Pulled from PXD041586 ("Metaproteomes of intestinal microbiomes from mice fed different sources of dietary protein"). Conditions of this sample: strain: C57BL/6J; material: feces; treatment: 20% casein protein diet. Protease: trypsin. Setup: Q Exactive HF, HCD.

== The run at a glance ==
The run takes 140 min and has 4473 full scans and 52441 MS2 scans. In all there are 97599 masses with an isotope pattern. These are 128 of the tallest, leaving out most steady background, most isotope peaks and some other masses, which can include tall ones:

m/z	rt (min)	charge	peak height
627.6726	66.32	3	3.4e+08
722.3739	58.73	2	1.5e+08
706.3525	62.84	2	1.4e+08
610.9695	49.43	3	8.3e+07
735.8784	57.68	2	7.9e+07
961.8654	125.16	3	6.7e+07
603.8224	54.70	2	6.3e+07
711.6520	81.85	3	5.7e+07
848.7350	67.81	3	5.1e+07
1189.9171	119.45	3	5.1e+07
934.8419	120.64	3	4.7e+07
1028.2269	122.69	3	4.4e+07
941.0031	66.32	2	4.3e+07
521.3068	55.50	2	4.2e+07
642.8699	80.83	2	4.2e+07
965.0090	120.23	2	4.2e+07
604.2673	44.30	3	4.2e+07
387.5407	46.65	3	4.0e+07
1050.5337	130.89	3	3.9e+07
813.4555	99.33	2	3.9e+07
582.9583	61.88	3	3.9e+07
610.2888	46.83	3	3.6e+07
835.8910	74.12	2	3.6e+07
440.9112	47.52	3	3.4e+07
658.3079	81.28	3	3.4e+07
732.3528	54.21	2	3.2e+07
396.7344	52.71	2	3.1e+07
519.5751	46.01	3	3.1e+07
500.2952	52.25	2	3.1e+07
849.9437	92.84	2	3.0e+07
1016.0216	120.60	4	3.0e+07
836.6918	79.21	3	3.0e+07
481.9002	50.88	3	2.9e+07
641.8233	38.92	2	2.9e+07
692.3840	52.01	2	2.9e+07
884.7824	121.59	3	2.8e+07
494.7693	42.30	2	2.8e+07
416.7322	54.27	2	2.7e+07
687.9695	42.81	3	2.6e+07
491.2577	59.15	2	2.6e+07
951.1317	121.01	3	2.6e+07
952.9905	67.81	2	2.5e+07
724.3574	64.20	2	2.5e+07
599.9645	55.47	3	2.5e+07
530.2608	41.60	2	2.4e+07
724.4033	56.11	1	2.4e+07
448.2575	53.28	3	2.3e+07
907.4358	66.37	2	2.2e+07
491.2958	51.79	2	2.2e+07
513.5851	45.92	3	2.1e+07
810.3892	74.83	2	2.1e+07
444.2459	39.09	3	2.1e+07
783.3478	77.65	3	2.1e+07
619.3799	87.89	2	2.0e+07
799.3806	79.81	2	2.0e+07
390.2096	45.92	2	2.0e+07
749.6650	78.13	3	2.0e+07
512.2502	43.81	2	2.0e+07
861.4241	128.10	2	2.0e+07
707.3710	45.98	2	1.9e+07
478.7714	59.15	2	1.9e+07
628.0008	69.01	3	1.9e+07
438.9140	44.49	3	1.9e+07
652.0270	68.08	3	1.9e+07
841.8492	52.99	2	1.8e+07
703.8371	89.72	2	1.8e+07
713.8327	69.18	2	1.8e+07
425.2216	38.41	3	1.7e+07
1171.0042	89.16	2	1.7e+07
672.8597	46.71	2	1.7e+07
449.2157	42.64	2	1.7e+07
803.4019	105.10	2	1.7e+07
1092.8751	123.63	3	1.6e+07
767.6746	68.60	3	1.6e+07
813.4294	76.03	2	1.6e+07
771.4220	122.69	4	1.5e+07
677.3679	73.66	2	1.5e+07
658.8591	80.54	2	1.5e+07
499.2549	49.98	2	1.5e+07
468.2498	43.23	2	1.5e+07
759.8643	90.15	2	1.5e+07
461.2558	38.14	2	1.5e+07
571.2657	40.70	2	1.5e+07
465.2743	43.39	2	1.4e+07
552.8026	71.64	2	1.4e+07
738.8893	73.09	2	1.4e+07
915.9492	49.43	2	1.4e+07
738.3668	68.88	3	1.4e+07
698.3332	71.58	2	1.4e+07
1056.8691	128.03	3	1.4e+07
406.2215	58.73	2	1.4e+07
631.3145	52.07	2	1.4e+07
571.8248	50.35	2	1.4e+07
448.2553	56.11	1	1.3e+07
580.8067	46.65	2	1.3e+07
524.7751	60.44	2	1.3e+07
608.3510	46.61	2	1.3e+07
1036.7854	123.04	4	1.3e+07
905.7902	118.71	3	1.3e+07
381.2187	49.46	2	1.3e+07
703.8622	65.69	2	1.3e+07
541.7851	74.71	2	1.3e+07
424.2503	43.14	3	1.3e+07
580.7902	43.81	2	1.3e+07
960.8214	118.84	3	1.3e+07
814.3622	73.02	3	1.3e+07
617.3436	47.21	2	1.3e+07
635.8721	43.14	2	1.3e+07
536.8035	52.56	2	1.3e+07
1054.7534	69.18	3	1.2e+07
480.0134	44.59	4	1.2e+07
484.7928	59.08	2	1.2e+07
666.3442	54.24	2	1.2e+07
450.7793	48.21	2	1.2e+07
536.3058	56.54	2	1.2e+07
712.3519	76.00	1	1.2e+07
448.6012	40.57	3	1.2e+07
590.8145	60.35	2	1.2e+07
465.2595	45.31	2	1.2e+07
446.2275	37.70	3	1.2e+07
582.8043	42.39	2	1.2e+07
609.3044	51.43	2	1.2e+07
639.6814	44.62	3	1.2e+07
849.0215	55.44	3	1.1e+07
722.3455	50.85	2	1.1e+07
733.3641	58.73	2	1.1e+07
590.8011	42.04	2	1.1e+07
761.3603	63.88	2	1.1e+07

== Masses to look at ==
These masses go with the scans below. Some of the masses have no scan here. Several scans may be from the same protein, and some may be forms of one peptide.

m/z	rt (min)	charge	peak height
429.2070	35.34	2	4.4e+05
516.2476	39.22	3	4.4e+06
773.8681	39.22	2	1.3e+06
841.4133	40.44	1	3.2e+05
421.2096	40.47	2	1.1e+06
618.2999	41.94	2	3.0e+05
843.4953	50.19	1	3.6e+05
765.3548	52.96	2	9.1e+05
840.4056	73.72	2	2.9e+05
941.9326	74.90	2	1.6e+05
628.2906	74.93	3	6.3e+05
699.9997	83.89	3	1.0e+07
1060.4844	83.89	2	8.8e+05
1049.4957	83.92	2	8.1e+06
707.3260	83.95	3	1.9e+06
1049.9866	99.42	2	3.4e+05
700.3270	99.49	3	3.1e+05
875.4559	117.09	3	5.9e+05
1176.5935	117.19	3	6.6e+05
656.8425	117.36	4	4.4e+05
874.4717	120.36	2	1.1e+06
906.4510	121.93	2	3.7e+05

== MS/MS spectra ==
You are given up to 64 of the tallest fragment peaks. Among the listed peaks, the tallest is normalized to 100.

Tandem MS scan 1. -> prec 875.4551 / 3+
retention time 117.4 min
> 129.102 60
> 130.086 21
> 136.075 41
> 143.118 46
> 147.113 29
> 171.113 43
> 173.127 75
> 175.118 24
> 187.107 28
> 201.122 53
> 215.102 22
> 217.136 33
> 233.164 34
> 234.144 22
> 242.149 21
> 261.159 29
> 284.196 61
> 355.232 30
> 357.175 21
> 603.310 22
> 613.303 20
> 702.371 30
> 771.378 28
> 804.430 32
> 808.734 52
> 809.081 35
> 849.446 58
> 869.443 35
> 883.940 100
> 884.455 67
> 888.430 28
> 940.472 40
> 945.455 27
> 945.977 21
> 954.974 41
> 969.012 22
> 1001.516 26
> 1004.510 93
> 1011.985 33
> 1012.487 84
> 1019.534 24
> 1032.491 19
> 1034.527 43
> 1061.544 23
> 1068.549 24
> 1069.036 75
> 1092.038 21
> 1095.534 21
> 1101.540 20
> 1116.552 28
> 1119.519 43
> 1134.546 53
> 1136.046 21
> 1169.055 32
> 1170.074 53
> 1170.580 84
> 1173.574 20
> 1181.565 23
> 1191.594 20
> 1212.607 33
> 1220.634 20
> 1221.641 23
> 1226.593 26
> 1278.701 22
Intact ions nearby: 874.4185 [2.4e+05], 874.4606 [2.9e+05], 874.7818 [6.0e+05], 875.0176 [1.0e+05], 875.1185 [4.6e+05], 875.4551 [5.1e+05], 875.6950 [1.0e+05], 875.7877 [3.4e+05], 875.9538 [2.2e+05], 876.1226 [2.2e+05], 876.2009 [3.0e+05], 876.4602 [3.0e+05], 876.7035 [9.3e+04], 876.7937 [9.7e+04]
Labelled peaks: 147.113 (y1); 234.144 (y2); 804.430 (y8); 883.940 (y16++); 969.012 (y18++); 1034.527 (y19++); 1092.038 (y20++); 1212.607 (y22++); 201.122 (b2); 1101.540 (b10); 129.102 (y1-H2O); 130.086 (y1-NH3); 173.127 (a2); 869.443 (precursor-H2O+++)
Rank 1: SILQDMGIKDVFDETKADLTGISK
Assignment confidence: 90%
From: Serpin B12 (Serpinb12, Q9D7P9, Mus musculus)

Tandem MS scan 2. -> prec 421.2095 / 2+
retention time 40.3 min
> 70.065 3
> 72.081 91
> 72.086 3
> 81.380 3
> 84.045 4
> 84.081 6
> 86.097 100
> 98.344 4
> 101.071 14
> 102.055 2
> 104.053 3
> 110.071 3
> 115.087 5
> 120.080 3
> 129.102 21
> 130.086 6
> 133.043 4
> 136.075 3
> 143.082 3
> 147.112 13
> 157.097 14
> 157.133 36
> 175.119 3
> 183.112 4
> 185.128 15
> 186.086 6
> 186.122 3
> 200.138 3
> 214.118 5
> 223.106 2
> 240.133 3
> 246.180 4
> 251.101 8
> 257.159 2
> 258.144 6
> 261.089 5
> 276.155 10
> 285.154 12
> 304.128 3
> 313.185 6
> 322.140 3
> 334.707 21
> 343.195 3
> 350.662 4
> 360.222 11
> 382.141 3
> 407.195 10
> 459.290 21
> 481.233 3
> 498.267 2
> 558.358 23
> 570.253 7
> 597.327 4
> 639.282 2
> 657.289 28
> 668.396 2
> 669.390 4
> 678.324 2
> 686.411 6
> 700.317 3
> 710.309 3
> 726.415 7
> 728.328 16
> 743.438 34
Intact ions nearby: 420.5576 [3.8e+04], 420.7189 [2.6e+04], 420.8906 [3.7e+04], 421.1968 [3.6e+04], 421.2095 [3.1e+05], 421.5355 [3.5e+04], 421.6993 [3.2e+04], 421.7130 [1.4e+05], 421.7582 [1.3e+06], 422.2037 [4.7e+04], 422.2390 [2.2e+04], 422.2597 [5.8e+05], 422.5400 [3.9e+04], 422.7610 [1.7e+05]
Labelled peaks: 147.112 (y1); 276.155 (y2); 407.195 (y3); 570.253 (y4); 657.289 (y5); 728.328 (y6); 185.128 (b2); 129.102 (y1-H2O); 130.086 (y1-NH3); 258.144 (y2-H2O); 639.282 (y5-H2O); 710.309 (y6-H2O); 157.133 (a2); 304.128 (int. ASY-H2O); 322.140 (int. ASY); 382.141 (int. SYM); 84.045 (Imm-E-H2O); 84.081 (Imm-K-NH3); 86.097 (Imm-L/I); 102.055 (Imm-E); 104.053 (Imm-M); 136.075 (Imm-Y)
Rank 1: LASYMEK
Assignment confidence: 99%
From: Keratin, type I cuticular Ha3-I (Krt33a, Q8K0Y2, Mus musculus) (or a close relative), a common contaminant

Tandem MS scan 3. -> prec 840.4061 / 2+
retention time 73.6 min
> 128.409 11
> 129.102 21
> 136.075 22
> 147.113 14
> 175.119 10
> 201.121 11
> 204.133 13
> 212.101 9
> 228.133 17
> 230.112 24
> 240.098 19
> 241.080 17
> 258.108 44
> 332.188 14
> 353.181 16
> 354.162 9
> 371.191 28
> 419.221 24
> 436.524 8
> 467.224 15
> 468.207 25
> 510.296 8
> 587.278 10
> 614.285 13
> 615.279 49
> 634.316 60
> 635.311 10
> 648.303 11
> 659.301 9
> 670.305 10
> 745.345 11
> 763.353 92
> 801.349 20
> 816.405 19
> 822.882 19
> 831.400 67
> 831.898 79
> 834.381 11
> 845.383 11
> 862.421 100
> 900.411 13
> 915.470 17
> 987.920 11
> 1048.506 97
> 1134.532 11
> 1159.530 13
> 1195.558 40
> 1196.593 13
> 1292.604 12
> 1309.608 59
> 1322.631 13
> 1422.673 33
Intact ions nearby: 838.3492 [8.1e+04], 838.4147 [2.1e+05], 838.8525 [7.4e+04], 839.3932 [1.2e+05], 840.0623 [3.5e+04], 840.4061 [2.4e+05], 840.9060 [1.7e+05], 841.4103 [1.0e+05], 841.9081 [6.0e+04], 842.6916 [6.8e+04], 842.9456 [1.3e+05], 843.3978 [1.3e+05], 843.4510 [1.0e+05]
Labelled peaks: 147.113 (y1); 204.133 (y2); 332.188 (y3); 419.221 (y4); 634.316 (y6); 763.353 (y7); 862.421 (y8); 1048.506 (y9); 1195.558 (y10); 1309.608 (y11); 1422.673 (y12); 258.108 (b2); 371.191 (b3); 129.102 (y1-H2O); 745.345 (y7-H2O); 845.383 (y8-NH3); 1292.604 (y11-NH3); 240.098 (b2-H2O); 241.080 (b2-NH3); 353.181 (b3-H2O); 354.162 (b3-NH3); 467.224 (b4-H2O); 468.207 (b4-NH3); 614.285 (b5-H2O); 615.279 (b5-NH3); 801.349 (b6-NH3); 900.411 (b7-NH3); 230.112 (a2); 831.400 (precursor-H2O++); 831.898 (precursor-NH3++); 228.133 (int. IN)
Rank 1: QEINFWVESQSQGK
Assignment confidence: 99%
From: Serpin B12 (Serpinb12, Q9D7P9, Mus musculus)

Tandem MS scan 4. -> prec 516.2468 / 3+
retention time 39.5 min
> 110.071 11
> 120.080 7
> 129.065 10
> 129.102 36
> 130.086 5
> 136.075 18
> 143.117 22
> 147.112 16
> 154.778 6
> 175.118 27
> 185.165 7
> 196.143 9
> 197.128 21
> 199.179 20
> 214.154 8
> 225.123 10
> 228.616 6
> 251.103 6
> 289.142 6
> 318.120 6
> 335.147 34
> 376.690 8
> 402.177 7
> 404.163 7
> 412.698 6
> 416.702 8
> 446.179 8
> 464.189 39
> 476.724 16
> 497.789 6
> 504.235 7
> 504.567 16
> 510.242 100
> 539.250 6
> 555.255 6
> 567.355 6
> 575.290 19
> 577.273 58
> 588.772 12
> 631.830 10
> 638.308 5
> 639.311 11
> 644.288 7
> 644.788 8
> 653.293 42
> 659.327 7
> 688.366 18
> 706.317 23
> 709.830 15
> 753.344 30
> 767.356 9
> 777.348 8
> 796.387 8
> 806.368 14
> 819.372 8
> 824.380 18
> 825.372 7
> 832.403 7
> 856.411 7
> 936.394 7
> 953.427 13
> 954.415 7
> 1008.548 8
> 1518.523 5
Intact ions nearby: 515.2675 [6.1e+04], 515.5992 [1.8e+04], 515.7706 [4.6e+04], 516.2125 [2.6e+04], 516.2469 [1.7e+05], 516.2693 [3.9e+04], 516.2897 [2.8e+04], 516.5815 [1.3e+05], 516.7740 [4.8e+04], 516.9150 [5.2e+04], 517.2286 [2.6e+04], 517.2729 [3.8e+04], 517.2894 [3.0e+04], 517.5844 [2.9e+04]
Labelled peaks: 175.118 (y1); 335.147 (y2); 464.189 (y3); 577.273 (y4); 289.142 (y4++); 706.317 (y5); 777.348 (y6); 588.772 (y9++); 653.293 (y10++); 709.830 (y11++); 318.120 (y2-NH3); 446.179 (y3-H2O); 644.288 (y10-H2O++); 225.123 (b2-NH3); 639.311 (b5-NH3); 753.344 (b6-NH3); 376.690 (b6-H2O++); 824.380 (b7-NH3); 412.698 (b7-NH3++); 953.427 (b8-NH3); 476.724 (b8-H2O++); 214.154 (a2); 510.242 (precursor-H2O+++); 644.788 (y10-H2O++ M+1)
Rank 1: QLERENAELEC[+57.0215]R
Assignment confidence: 99%
From: Keratin, type I cuticular Ha3-I (Krt33a, Q8K0Y2, Mus musculus) (or a close relative), a common contaminant

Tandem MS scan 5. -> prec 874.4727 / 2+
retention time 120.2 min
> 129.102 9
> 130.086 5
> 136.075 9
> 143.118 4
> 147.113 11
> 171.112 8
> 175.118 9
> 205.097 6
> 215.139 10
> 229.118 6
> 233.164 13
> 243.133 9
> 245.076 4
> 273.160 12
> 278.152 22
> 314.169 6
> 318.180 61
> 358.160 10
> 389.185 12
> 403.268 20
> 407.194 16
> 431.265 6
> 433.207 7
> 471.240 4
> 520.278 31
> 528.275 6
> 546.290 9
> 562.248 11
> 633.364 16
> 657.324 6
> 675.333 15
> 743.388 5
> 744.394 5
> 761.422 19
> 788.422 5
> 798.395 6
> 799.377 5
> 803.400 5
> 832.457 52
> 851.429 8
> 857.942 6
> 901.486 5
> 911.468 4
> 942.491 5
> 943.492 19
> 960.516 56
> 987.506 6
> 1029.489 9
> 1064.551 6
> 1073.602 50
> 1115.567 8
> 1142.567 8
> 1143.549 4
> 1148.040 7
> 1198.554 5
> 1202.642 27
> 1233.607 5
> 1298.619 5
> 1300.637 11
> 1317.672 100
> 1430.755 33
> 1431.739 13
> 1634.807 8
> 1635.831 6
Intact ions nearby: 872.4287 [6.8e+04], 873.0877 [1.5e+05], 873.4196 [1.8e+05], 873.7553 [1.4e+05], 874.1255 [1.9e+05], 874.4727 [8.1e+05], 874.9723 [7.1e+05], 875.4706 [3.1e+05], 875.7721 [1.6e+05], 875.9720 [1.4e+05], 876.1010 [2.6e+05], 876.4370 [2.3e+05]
Labelled peaks: 147.113 (y1); 278.152 (y2); 407.194 (y3); 520.278 (y4); 633.364 (y5); 761.422 (y6); 832.457 (y7); 960.516 (y8); 1073.602 (y9); 1202.642 (y10); 1317.672 (y11); 1430.755 (y12); 171.112 (b2); 318.180 (b3); 431.265 (b4); 546.290 (b5); 675.333 (b6); 788.422 (b7); 987.506 (b9); 1115.567 (b10); 129.102 (y1-H2O); 130.086 (y1-NH3); 389.185 (y3-H2O); 744.394 (y6-NH3); 943.492 (y8-NH3); 1300.637 (y11-NH3); 528.275 (b5-H2O); 657.324 (b6-H2O); 143.118 (a2); 403.268 (a4); 205.097 (int. GF); 215.139 (int. EL-CO); 229.118 (int. ID); 243.133 (int. EL); 245.076 (int. DE); 358.160 (int. IDE); 433.207 (int. GFID)
Rank 1: IGFIDELQAQILEMK
Assignment confidence: 99%
From: Serpin B12 (Serpinb12, Q9D7P9, Mus musculus)

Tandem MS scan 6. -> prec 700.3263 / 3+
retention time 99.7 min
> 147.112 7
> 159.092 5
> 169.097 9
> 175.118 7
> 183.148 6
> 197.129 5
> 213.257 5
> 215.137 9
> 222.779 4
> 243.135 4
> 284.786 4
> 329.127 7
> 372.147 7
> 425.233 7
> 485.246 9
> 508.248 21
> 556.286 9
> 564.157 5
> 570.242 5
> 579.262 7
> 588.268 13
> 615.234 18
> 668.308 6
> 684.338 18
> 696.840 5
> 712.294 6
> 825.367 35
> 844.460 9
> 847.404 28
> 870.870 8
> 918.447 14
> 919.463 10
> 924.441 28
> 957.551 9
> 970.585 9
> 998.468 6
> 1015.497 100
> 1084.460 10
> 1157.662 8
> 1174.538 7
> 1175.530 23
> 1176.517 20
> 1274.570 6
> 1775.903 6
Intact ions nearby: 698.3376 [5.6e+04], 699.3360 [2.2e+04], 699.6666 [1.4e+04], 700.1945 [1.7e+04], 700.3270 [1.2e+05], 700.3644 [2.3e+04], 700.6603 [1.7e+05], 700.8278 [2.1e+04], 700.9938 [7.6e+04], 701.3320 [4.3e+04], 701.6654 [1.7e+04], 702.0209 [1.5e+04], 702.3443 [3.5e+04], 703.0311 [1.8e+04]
Labelled peaks: 175.118 (y1); 485.246 (y3); 556.286 (y4); 684.338 (y5); 847.404 (y6); 918.447 (y7); 1015.497 (y8); 508.248 (y8++); 1175.530 (y9); 588.268 (y9++); 372.147 (b3); 615.234 (b5); 712.294 (b6); 825.367 (b7); 924.441 (b8); 1084.460 (b9); 998.468 (y8-NH3); 169.097 (int. PA); 329.127 (int. C[+57.0215]PA)
Rank 1: N[+0.9840]QQQDPLVC[+57.0215]PAYQAYFR
Assignment confidence: 75%
Could also be: NQ[+0.9840]QQDPLVC[+57.0215]PAYQAYFR (confidence 15%); NQQ[+0.9840]QDPLVC[+57.0215]PAYQAYFR (confidence 5%)
Same sequence; the site is what is uncertain.
From: Keratin, type I cuticular Ha3-I (Krt33a, Q8K0Y2, Mus musculus) (or a close relative), a common contaminant

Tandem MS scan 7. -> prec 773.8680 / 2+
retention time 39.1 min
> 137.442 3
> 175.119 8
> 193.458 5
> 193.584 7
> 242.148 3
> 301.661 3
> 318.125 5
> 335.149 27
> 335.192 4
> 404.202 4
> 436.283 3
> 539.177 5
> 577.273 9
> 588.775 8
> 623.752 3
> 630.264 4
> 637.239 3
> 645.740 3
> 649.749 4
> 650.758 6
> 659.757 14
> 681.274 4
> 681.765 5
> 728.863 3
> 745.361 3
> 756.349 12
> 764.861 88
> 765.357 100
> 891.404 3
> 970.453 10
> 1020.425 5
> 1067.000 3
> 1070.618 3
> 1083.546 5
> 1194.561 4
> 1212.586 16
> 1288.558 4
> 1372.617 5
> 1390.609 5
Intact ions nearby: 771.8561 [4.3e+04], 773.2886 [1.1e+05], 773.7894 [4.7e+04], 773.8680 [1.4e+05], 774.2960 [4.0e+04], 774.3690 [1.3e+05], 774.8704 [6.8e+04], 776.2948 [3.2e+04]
Same neutral mass as scan 4, at another charge and at about the same time. Recurring here: that scan's y1, y2, y4 and y9++.
Labelled peaks: 175.119 (y1); 335.149 (y2); 577.273 (y4); 891.404 (y7); 1020.425 (y8); 588.775 (y9++); 242.148 (b2); 970.453 (b8); 1083.546 (b9); 1212.586 (b10); 1372.617 (b11); 318.125 (y2-NH3); 1288.558 (y10-NH3); 1194.561 (b10-H2O); 764.861 (precursor-H2O++); 765.357 (precursor-NH3++)
Rank 1: QLERENAELEC[+57.0215]R
Assignment confidence: 99%
From: Keratin, type I cuticular Ha3-I (Krt33a, Q8K0Y2, Mus musculus) (or a close relative), a common contaminant

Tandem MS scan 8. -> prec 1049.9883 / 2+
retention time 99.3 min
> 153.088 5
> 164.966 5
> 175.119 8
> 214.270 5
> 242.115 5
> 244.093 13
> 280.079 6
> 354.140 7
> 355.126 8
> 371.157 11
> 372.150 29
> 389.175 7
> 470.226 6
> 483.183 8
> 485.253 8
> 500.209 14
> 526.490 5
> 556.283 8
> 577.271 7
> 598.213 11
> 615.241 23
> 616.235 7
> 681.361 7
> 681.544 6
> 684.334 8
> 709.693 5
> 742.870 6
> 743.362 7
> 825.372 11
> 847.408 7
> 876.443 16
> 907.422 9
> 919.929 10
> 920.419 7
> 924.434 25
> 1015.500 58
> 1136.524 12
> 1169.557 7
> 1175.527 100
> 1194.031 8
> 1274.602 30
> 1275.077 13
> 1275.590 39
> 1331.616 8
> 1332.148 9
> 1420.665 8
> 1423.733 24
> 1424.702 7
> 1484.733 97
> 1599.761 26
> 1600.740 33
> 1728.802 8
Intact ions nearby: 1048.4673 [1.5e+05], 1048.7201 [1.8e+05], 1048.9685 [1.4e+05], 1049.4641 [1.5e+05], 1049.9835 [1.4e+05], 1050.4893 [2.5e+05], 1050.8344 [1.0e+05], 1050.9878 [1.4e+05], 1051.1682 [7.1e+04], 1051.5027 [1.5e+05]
Labelled peaks: 175.119 (y1); 485.253 (y3); 556.283 (y4); 847.408 (y6); 1015.500 (y8); 1175.527 (y9); 1274.602 (y10); 1484.733 (y12); 742.870 (y12++); 1599.761 (y13); 244.093 (b2); 372.150 (b3); 500.209 (b4); 615.241 (b5); 825.372 (b7); 924.434 (b8); 919.929 (y15-NH3++); 354.140 (b3-H2O); 355.126 (b3-NH3); 483.183 (b4-NH3); 598.213 (b5-NH3); 907.422 (b8-NH3)
Rank 1: NQ[+0.9840]QQDPLVC[+57.0215]PAYQAYFR
Assignment confidence: 55%
Could also be: N[+0.9840]QQQDPLVC[+57.0215]PAYQAYFR (confidence 45%)
Same sequence; the site is what is uncertain.
From: Keratin, type I cuticular Ha3-I (Krt33a, Q8K0Y2, Mus musculus) (or a close relative), a common contaminant

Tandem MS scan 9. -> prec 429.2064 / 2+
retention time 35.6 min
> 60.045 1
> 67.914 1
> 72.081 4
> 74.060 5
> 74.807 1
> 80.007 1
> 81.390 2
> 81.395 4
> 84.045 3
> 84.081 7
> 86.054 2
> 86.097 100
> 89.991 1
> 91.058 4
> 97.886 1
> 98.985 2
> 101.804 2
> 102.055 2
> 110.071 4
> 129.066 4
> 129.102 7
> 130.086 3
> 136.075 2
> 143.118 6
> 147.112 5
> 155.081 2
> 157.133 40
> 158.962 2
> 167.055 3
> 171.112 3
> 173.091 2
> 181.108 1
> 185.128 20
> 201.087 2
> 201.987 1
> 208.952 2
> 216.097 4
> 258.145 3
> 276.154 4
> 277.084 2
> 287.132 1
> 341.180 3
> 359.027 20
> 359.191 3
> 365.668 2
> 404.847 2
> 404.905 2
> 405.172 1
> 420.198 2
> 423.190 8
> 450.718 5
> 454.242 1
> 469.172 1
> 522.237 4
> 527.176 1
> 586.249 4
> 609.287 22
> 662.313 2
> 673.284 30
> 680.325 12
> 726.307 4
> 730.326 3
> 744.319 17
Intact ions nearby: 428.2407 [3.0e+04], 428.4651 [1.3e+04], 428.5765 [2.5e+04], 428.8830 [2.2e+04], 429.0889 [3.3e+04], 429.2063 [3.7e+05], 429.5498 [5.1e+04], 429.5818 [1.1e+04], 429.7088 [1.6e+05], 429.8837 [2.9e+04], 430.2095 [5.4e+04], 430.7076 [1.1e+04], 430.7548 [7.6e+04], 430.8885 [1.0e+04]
Relative to scan 2, the neutral mass is about 15.99 Da heavier. Recurring here: scan 2's b2, y1 and y2. Moved by the same mass: scan 2's y3 to 423.190, y4 to 586.249, y5 to 673.284, y6 to 744.319.
Labelled peaks: 147.112 (y1); 276.154 (y2); 423.190 (y3); 586.249 (y4); 673.284 (y5); 744.319 (y6); 185.128 (b2); 129.102 (y1-H2O); 130.086 (y1-NH3); 258.145 (y2-H2O); 359.191 (y3-CH4SO); 609.287 (y5-CH4SO); 680.325 (y6-CH4SO); 726.307 (y6-H2O); 157.133 (a2); 420.198 (precursor-H2O++); 277.084 (int. M[+15.9949]E); 469.172 (int. ASYM[+15.9949]); 527.176 (int. SYM[+15.9949]E); 60.045 (Imm-S); 84.045 (Imm-E-H2O); 84.081 (Imm-K-NH3); 86.097 (Imm-L/I); 102.055 (Imm-E); 136.075 (Imm-Y)
Rank 1: LASYM[+15.9949]EK
Assignment confidence: 99%
From: Keratin, type I cuticular Ha3-I (Krt33a, Q8K0Y2, Mus musculus) (or a close relative), a common contaminant

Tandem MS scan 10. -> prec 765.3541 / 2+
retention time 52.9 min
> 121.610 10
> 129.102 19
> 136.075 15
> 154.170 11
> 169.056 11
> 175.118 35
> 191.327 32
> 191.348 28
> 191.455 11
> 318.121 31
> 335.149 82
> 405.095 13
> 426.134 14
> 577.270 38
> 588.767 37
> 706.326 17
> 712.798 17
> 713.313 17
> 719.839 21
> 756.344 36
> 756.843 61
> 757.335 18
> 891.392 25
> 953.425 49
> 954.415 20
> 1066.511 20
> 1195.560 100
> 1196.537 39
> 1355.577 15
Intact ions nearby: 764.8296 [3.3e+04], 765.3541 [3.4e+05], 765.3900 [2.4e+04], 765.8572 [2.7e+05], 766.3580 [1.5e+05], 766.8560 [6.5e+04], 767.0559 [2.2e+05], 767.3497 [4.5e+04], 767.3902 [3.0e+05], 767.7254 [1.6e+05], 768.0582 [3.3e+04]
Against scan 4, the neutral mass is about 17.02 Da lighter. The peaks in common include scan 4's y1, y2, y4, y5 and y9++.
Labelled peaks: 175.118 (y1); 335.149 (y2); 577.270 (y4); 706.326 (y5); 891.392 (y7); 588.767 (y9++); 953.425 (b8); 1066.511 (b9); 1195.560 (b10); 1355.577 (b11); 318.121 (y2-NH3); 756.344 (precursor-H2O++); 756.843 (precursor-NH3++)
Rank 1: [-17.0265]-QLERENAELEC[+57.0215]R
Assignment confidence: 99%
From: Keratin, type I cuticular Ha3-I (Krt33a, Q8K0Y2, Mus musculus) (or a close relative), a common contaminant

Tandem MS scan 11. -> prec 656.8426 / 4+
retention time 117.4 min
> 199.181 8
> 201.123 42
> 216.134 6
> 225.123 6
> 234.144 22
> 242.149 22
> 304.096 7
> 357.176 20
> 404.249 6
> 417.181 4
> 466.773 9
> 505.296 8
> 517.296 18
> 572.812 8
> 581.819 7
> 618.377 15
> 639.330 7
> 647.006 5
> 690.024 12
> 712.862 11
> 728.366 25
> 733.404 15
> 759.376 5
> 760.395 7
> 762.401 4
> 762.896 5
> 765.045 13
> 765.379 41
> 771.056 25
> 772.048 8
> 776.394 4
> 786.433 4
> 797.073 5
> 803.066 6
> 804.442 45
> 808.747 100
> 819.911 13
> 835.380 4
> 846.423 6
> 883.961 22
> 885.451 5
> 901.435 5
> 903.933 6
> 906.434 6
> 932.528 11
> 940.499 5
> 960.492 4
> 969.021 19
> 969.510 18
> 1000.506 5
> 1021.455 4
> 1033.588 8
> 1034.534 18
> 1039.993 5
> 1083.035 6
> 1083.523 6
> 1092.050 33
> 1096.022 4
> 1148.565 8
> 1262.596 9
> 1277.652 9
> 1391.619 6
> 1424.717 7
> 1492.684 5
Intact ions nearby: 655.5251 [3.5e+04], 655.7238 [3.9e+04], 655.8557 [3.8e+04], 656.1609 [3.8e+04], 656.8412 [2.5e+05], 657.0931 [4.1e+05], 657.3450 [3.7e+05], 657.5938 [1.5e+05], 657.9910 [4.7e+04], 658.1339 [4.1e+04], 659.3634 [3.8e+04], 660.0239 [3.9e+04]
The same neutral mass as scan 1, at another charge and at about the same time. Recurring here: that scan's b2, y2, y8, y18++, y19++ and y20++.
Labelled peaks: 234.144 (y2); 404.249 (y4); 505.296 (y5); 618.377 (y6); 733.404 (y7); 804.442 (y8); 932.528 (y9); 466.773 (y9++); 1033.588 (y10); 517.296 (y10++); 581.819 (y11++); 1277.652 (y12); 639.330 (y12++); 1424.717 (y13); 712.862 (y13++); 762.401 (y14++); 819.911 (y15++); 883.961 (y16++); 940.499 (y17++); 969.021 (y18++); 1034.534 (y19++); 690.024 (y19+++); 1092.050 (y20++); 728.366 (y20+++); 771.056 (y21+++); 808.747 (y22+++); 201.123 (b2); 216.134 (y2-H2O); 786.433 (y8-H2O); 572.812 (y11-H2O++); 960.492 (y18-NH3++); 1083.035 (y20-H2O++); 1083.523 (y20-NH3++); 969.510 (b9-NH3); 242.149 (int. LQ); 304.096 (int. DMG); 357.176 (int. LQD); 417.181 (int. DMGI); 762.896 (y14++ M+1)
Rank 1: SILQDMGIKDVFDETKADLTGISK
Assignment confidence: 99%
From: Serpin B12 (Serpinb12, Q9D7P9, Mus musculus)

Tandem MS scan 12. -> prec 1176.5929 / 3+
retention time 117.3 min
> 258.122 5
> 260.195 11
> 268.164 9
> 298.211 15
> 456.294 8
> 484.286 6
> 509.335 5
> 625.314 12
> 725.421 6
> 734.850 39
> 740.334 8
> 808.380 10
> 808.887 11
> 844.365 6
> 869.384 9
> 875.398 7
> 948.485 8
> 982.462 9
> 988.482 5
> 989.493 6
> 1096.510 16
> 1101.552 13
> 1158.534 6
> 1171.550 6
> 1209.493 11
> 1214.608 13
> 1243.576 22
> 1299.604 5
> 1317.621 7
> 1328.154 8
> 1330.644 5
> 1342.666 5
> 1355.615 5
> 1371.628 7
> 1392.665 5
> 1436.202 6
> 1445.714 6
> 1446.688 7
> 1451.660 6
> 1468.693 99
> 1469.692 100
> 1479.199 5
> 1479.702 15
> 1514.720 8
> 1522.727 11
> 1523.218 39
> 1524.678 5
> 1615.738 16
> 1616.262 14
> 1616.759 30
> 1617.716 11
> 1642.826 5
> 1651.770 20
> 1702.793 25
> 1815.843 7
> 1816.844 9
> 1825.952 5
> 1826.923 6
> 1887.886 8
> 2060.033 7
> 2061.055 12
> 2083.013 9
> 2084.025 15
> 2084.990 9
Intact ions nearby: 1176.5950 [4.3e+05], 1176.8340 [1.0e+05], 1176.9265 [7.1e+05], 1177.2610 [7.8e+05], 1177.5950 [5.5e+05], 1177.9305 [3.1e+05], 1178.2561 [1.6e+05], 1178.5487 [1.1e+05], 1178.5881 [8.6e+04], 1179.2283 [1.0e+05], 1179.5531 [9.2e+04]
Labelled peaks: 260.195 (y2); 625.314 (y5); 740.334 (y6); 869.384 (y7); 982.462 (y8); 1096.510 (y9); 1243.576 (y10); 1371.628 (y11); 1468.693 (y12); 734.850 (y12++); 1615.738 (y13); 808.380 (y13++); 1702.793 (y14); 1815.843 (y15); 2083.013 (y18); 1479.199 (y26++); 1522.727 (y27++); 298.211 (b3); 484.286 (b4); 988.482 (b9); 1101.552 (b10); 1317.621 (b12); 1445.714 (b13); 1825.952 (b17); 2060.033 (b19); 1451.660 (y12-NH3); 1171.550 (b11-NH3); 1299.604 (b12-H2O); 948.485 (b18-NH3++); 456.294 (a4); 258.122 (int. AW); 268.164 (int. PVA); 808.887 (y13++ M+1); 989.493 (b9 M+1); 1469.692 (y12 M+1); 1479.702 (y26++ M+1); 1816.844 (y15 M+1); 2084.025 (y18 M+1)
Rank 1: LLAWSSSENLSEKPVAISFPQFNLEDSYDLK
Assignment confidence: 99%
From: Serpin B12 (Serpinb12, Q9D7P9, Mus musculus)

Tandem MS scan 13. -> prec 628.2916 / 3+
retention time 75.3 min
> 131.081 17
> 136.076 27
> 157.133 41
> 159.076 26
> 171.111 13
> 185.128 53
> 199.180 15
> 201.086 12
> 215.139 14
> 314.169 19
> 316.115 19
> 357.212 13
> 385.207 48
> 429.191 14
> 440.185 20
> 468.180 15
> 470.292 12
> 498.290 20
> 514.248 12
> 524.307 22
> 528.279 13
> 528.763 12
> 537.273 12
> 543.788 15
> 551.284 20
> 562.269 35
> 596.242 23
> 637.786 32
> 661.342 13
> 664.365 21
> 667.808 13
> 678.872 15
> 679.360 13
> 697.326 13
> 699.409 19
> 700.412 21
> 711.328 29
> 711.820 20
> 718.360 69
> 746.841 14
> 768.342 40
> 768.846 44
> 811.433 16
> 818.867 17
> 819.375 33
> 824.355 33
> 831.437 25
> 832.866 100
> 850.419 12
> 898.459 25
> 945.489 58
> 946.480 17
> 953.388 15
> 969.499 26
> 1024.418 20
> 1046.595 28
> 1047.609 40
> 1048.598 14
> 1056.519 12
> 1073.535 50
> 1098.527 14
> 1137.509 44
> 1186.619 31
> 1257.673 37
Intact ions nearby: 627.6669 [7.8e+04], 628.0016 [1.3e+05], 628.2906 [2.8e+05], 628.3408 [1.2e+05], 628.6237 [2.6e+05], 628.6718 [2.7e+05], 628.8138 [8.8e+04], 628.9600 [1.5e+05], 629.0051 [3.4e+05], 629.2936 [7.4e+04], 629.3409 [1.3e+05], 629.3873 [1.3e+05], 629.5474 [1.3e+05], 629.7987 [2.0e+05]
Labelled peaks: 468.180 (b5); 596.242 (b6); 824.355 (b8); 953.388 (b9); 1024.418 (b10); 1137.509 (b11); 637.786 (b12++); 711.328 (b13++); 768.342 (b14++); 832.866 (b15++); 440.185 (a5); 314.169 (int. EAL); 316.115 (int. DEA); 768.846 (b14++ M+1)
Rank 1: GDSAHQIDEALHFNELS
Assignment confidence: 99%
From: Serpin B12 (Serpinb12, Q9D7P9, Mus musculus)

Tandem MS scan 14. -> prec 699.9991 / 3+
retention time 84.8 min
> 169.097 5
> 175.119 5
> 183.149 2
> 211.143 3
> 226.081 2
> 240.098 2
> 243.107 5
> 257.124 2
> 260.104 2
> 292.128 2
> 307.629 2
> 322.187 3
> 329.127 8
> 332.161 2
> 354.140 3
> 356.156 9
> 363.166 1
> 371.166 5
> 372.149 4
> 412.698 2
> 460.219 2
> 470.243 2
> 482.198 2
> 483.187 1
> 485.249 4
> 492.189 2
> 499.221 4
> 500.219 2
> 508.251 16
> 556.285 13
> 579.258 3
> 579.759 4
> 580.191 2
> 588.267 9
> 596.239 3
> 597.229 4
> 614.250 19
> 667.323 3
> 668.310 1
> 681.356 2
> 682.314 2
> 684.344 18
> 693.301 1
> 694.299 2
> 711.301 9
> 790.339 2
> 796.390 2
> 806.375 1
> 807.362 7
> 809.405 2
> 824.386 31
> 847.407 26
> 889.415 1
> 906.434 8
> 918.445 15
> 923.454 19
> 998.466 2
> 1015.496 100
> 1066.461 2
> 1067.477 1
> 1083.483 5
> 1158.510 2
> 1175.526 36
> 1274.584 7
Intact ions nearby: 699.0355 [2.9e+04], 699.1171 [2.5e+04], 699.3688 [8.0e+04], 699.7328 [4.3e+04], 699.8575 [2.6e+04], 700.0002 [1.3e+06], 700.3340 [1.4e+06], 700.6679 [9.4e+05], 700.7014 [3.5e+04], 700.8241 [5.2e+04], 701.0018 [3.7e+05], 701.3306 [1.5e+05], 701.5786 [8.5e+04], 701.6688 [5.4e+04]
Labelled peaks: 175.119 (y1); 322.187 (y2); 485.249 (y3); 556.285 (y4); 684.344 (y5); 847.407 (y6); 918.445 (y7); 1015.496 (y8); 508.251 (y8++); 1175.526 (y9); 588.267 (y9++); 1274.584 (y10); 243.107 (b2); 371.166 (b3); 499.221 (b4); 614.250 (b5); 711.301 (b6); 824.386 (b7); 923.454 (b8); 1083.483 (b9); 667.323 (y5-NH3); 998.466 (y8-NH3); 226.081 (b2-NH3); 354.140 (b3-NH3); 482.198 (b4-NH3); 596.239 (b5-H2O); 597.229 (b5-NH3); 806.375 (b7-H2O); 807.362 (b7-NH3); 906.434 (b8-NH3); 1066.461 (b9-NH3); 796.390 (a7); 169.097 (int. PA); 183.149 (int. PL-CO); 211.143 (int. PL); 257.124 (int. QQ); 260.104 (int. VC[+57.0215]); 292.128 (int. YQ); 329.127 (int. C[+57.0215]PA); 332.161 (int. PAY); 363.166 (int. AYQ); 372.149 (int. QQD); 460.219 (int. PAYQ); 470.243 (int. PLVC[+57.0215]); 492.189 (int. C[+57.0215]PAY)
Rank 1: NQQQDPLVC[+57.0215]PAYQAYFR
Assignment confidence: 99%
From: Keratin, type I cuticular Ha3-I (Krt33a, Q8K0Y2, Mus musculus) (or a close relative), a common contaminant

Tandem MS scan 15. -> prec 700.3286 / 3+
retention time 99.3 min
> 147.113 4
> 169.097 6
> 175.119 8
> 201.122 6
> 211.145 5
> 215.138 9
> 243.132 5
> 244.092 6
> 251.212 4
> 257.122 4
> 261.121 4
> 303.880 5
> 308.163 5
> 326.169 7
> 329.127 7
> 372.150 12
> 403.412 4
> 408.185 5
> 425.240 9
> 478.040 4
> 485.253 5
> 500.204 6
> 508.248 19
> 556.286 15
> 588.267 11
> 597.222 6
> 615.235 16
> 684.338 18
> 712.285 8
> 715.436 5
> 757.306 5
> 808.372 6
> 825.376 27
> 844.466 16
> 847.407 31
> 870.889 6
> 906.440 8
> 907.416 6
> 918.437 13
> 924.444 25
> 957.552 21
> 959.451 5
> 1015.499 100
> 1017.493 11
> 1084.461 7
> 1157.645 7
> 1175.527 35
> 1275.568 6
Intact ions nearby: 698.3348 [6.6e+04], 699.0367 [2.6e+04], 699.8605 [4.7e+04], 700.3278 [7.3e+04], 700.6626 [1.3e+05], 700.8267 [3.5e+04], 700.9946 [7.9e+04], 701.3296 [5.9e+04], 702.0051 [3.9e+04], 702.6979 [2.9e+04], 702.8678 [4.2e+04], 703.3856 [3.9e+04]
Against scan 14, this peptide measures about 0.99 Da heavier. Shared peaks include scan 14's y4, y5, y6, y7, y8, y8++, y9 and y9++. Moved by the same mass: scan 14's b2 to 244.092, b3 to 372.150, b4 to 500.204, b5 to 615.235, b6 to 712.285.
Labelled peaks: 175.119 (y1); 485.253 (y3); 243.132 (y3++); 556.286 (y4); 684.338 (y5); 847.407 (y6); 918.437 (y7); 1015.499 (y8); 508.248 (y8++); 1175.527 (y9); 588.267 (y9++); 244.092 (b2); 372.150 (b3); 500.204 (b4); 615.235 (b5); 712.285 (b6); 825.376 (b7); 924.444 (b8); 1084.461 (b9); 597.222 (b5-H2O); 906.440 (b8-H2O); 907.416 (b8-NH3); 169.097 (int. PA); 211.145 (int. PL); 257.122 (int. QQ); 326.169 (int. DPL); 329.127 (int. C[+57.0215]PA); 425.240 (int. DPLV)
Rank 1: N[+0.9840]QQQDPLVC[+57.0215]PAYQAYFR
Assignment confidence: 80%
Could also be: NQ[+0.9840]QQDPLVC[+57.0215]PAYQAYFR (confidence 20%)
Same sequence; the site is what is uncertain.
From: Keratin, type I cuticular Ha3-I (Krt33a, Q8K0Y2, Mus musculus) (or a close relative), a common contaminant

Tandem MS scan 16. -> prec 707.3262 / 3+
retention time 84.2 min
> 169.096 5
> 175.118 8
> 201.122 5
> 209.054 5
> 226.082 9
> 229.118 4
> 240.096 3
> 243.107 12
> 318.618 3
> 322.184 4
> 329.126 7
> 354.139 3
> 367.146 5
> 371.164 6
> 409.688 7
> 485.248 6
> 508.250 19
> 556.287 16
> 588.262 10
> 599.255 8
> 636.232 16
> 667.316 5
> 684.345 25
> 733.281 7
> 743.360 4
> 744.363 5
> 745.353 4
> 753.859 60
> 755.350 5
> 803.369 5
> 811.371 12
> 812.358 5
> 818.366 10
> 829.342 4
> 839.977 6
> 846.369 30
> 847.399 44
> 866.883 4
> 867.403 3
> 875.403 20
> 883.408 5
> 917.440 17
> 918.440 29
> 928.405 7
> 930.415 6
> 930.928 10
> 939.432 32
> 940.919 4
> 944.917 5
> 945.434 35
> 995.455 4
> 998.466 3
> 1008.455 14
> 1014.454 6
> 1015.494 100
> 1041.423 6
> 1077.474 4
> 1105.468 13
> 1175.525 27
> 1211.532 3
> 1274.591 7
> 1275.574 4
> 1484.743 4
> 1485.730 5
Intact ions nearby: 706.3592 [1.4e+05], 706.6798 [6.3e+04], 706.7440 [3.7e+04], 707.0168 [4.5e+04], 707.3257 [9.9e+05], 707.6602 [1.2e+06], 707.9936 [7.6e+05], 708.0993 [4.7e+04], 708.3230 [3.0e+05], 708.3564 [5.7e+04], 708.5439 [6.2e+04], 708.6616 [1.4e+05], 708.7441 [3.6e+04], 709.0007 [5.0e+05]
Relative to scan 14, the neutral mass is about 21.98 Da heavier. Shared peaks include that scan's y5, y6, y7, y8, y8++, y9, y9++ and y10. Moved by the same mass: that scan's b5 to 636.232, b6 to 733.281, b7 to 846.369, b8 to 945.434, b9 to 1105.468.
Labelled peaks: 175.118 (y1); 322.184 (y2); 485.248 (y3); 556.287 (y4); 684.345 (y5); 847.399 (y6); 918.440 (y7); 1015.494 (y8); 508.250 (y8++); 1175.525 (y9); 588.262 (y9++); 1274.591 (y10); 1484.743 (y12); 811.371 (y13++); 875.403 (y14++); 939.432 (y15++); 243.107 (b2); 371.164 (b3); 636.232 (b5); 733.281 (b6); 846.369 (b7); 945.434 (b8); 1105.468 (b9); 667.316 (y5-NH3); 998.466 (y8-NH3); 866.883 (y14-NH3++); 930.415 (y15-H2O++); 930.928 (y15-NH3++); 226.082 (b2-NH3); 354.139 (b3-NH3); 829.342 (b7-NH3); 928.405 (b8-NH3); 917.440 (a8); 1077.474 (a9); 169.096 (int. PA); 329.126 (int. C[+57.0215]PA)
Rank 1: NQQQDPLVC[+57.0215]PAYQAYFR plus a sodium ion in place of a proton (+21.982 Da), site not determined
Assignment confidence: 90%
From: Keratin, type I cuticular Ha3-I (Krt33a, Q8K0Y2, Mus musculus) (or a close relative), a common contaminant

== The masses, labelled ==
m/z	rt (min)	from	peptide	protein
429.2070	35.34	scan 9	LASYM[+15.9949]EK	Krt33a (or a close relative), a contaminant
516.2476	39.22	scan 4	QLERENAELEC[+57.0215]R	Krt33a (or a close relative), a contaminant
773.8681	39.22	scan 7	QLERENAELEC[+57.0215]R	Krt33a (or a close relative), a contaminant
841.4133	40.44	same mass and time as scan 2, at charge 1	LASYMEK	Krt33a (or a close relative), a contaminant
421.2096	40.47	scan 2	LASYMEK	Krt33a (or a close relative), a contaminant
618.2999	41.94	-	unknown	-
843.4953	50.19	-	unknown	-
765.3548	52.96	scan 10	[-17.0265]-QLERENAELEC[+57.0215]R	Krt33a (or a close relative), a contaminant
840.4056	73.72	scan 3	QEINFWVESQSQGK	Serpinb12
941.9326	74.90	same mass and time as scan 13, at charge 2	GDSAHQIDEALHFNELS	Serpinb12
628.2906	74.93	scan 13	GDSAHQIDEALHFNELS	Serpinb12
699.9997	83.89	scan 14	NQQQDPLVC[+57.0215]PAYQAYFR	Krt33a (or a close relative), a contaminant
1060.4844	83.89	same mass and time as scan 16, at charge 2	NQQQDPLVC[+57.0215]PAYQAYFR with a sodium ion in place of a proton (+21.982 Da); the site is not settled	Krt33a (or a close relative), a contaminant
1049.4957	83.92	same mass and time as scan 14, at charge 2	NQQQDPLVC[+57.0215]PAYQAYFR	Krt33a (or a close relative), a contaminant
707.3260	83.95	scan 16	NQQQDPLVC[+57.0215]PAYQAYFR + a sodium ion in place of a proton (+21.982 Da) (site open)	Krt33a (or a close relative), a contaminant
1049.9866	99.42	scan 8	NQ[+0.9840]QQDPLVC[+57.0215]PAYQAYFR (site uncertain)	Krt33a (or a close relative), a contaminant
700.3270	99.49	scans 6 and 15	N[+0.9840]QQQDPLVC[+57.0215]PAYQAYFR (site uncertain)	Krt33a (or a close relative), a contaminant
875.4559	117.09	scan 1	SILQDMGIKDVFDETKADLTGISK	Serpinb12
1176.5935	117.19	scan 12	LLAWSSSENLSEKPVAISFPQFNLEDSYDLK	Serpinb12
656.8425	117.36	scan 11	SILQDMGIKDVFDETKADLTGISK	Serpinb12
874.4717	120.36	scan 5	IGFIDELQAQILEMK	Serpinb12
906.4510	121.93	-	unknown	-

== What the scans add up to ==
- Scans 1, 3, 5, 11, 12 and 13: 5 peptides of Serpin B12 (Serpinb12, Q9D7P9, Mus musculus). These scans cover residues 48-64, 174-187, 250-264 and 299-353 of its 423 residues.
- Scans 2, 4, 6, 7, 8, 9, 10, 14, 15 and 16: 3 peptides of Keratin, type I cuticular Ha3-I (Krt33a, Q8K0Y2, Mus musculus), a common contaminant. These scans cover residues 67-73, 76-87 and 92-108 of its 404 residues. Each could also come from a close relative.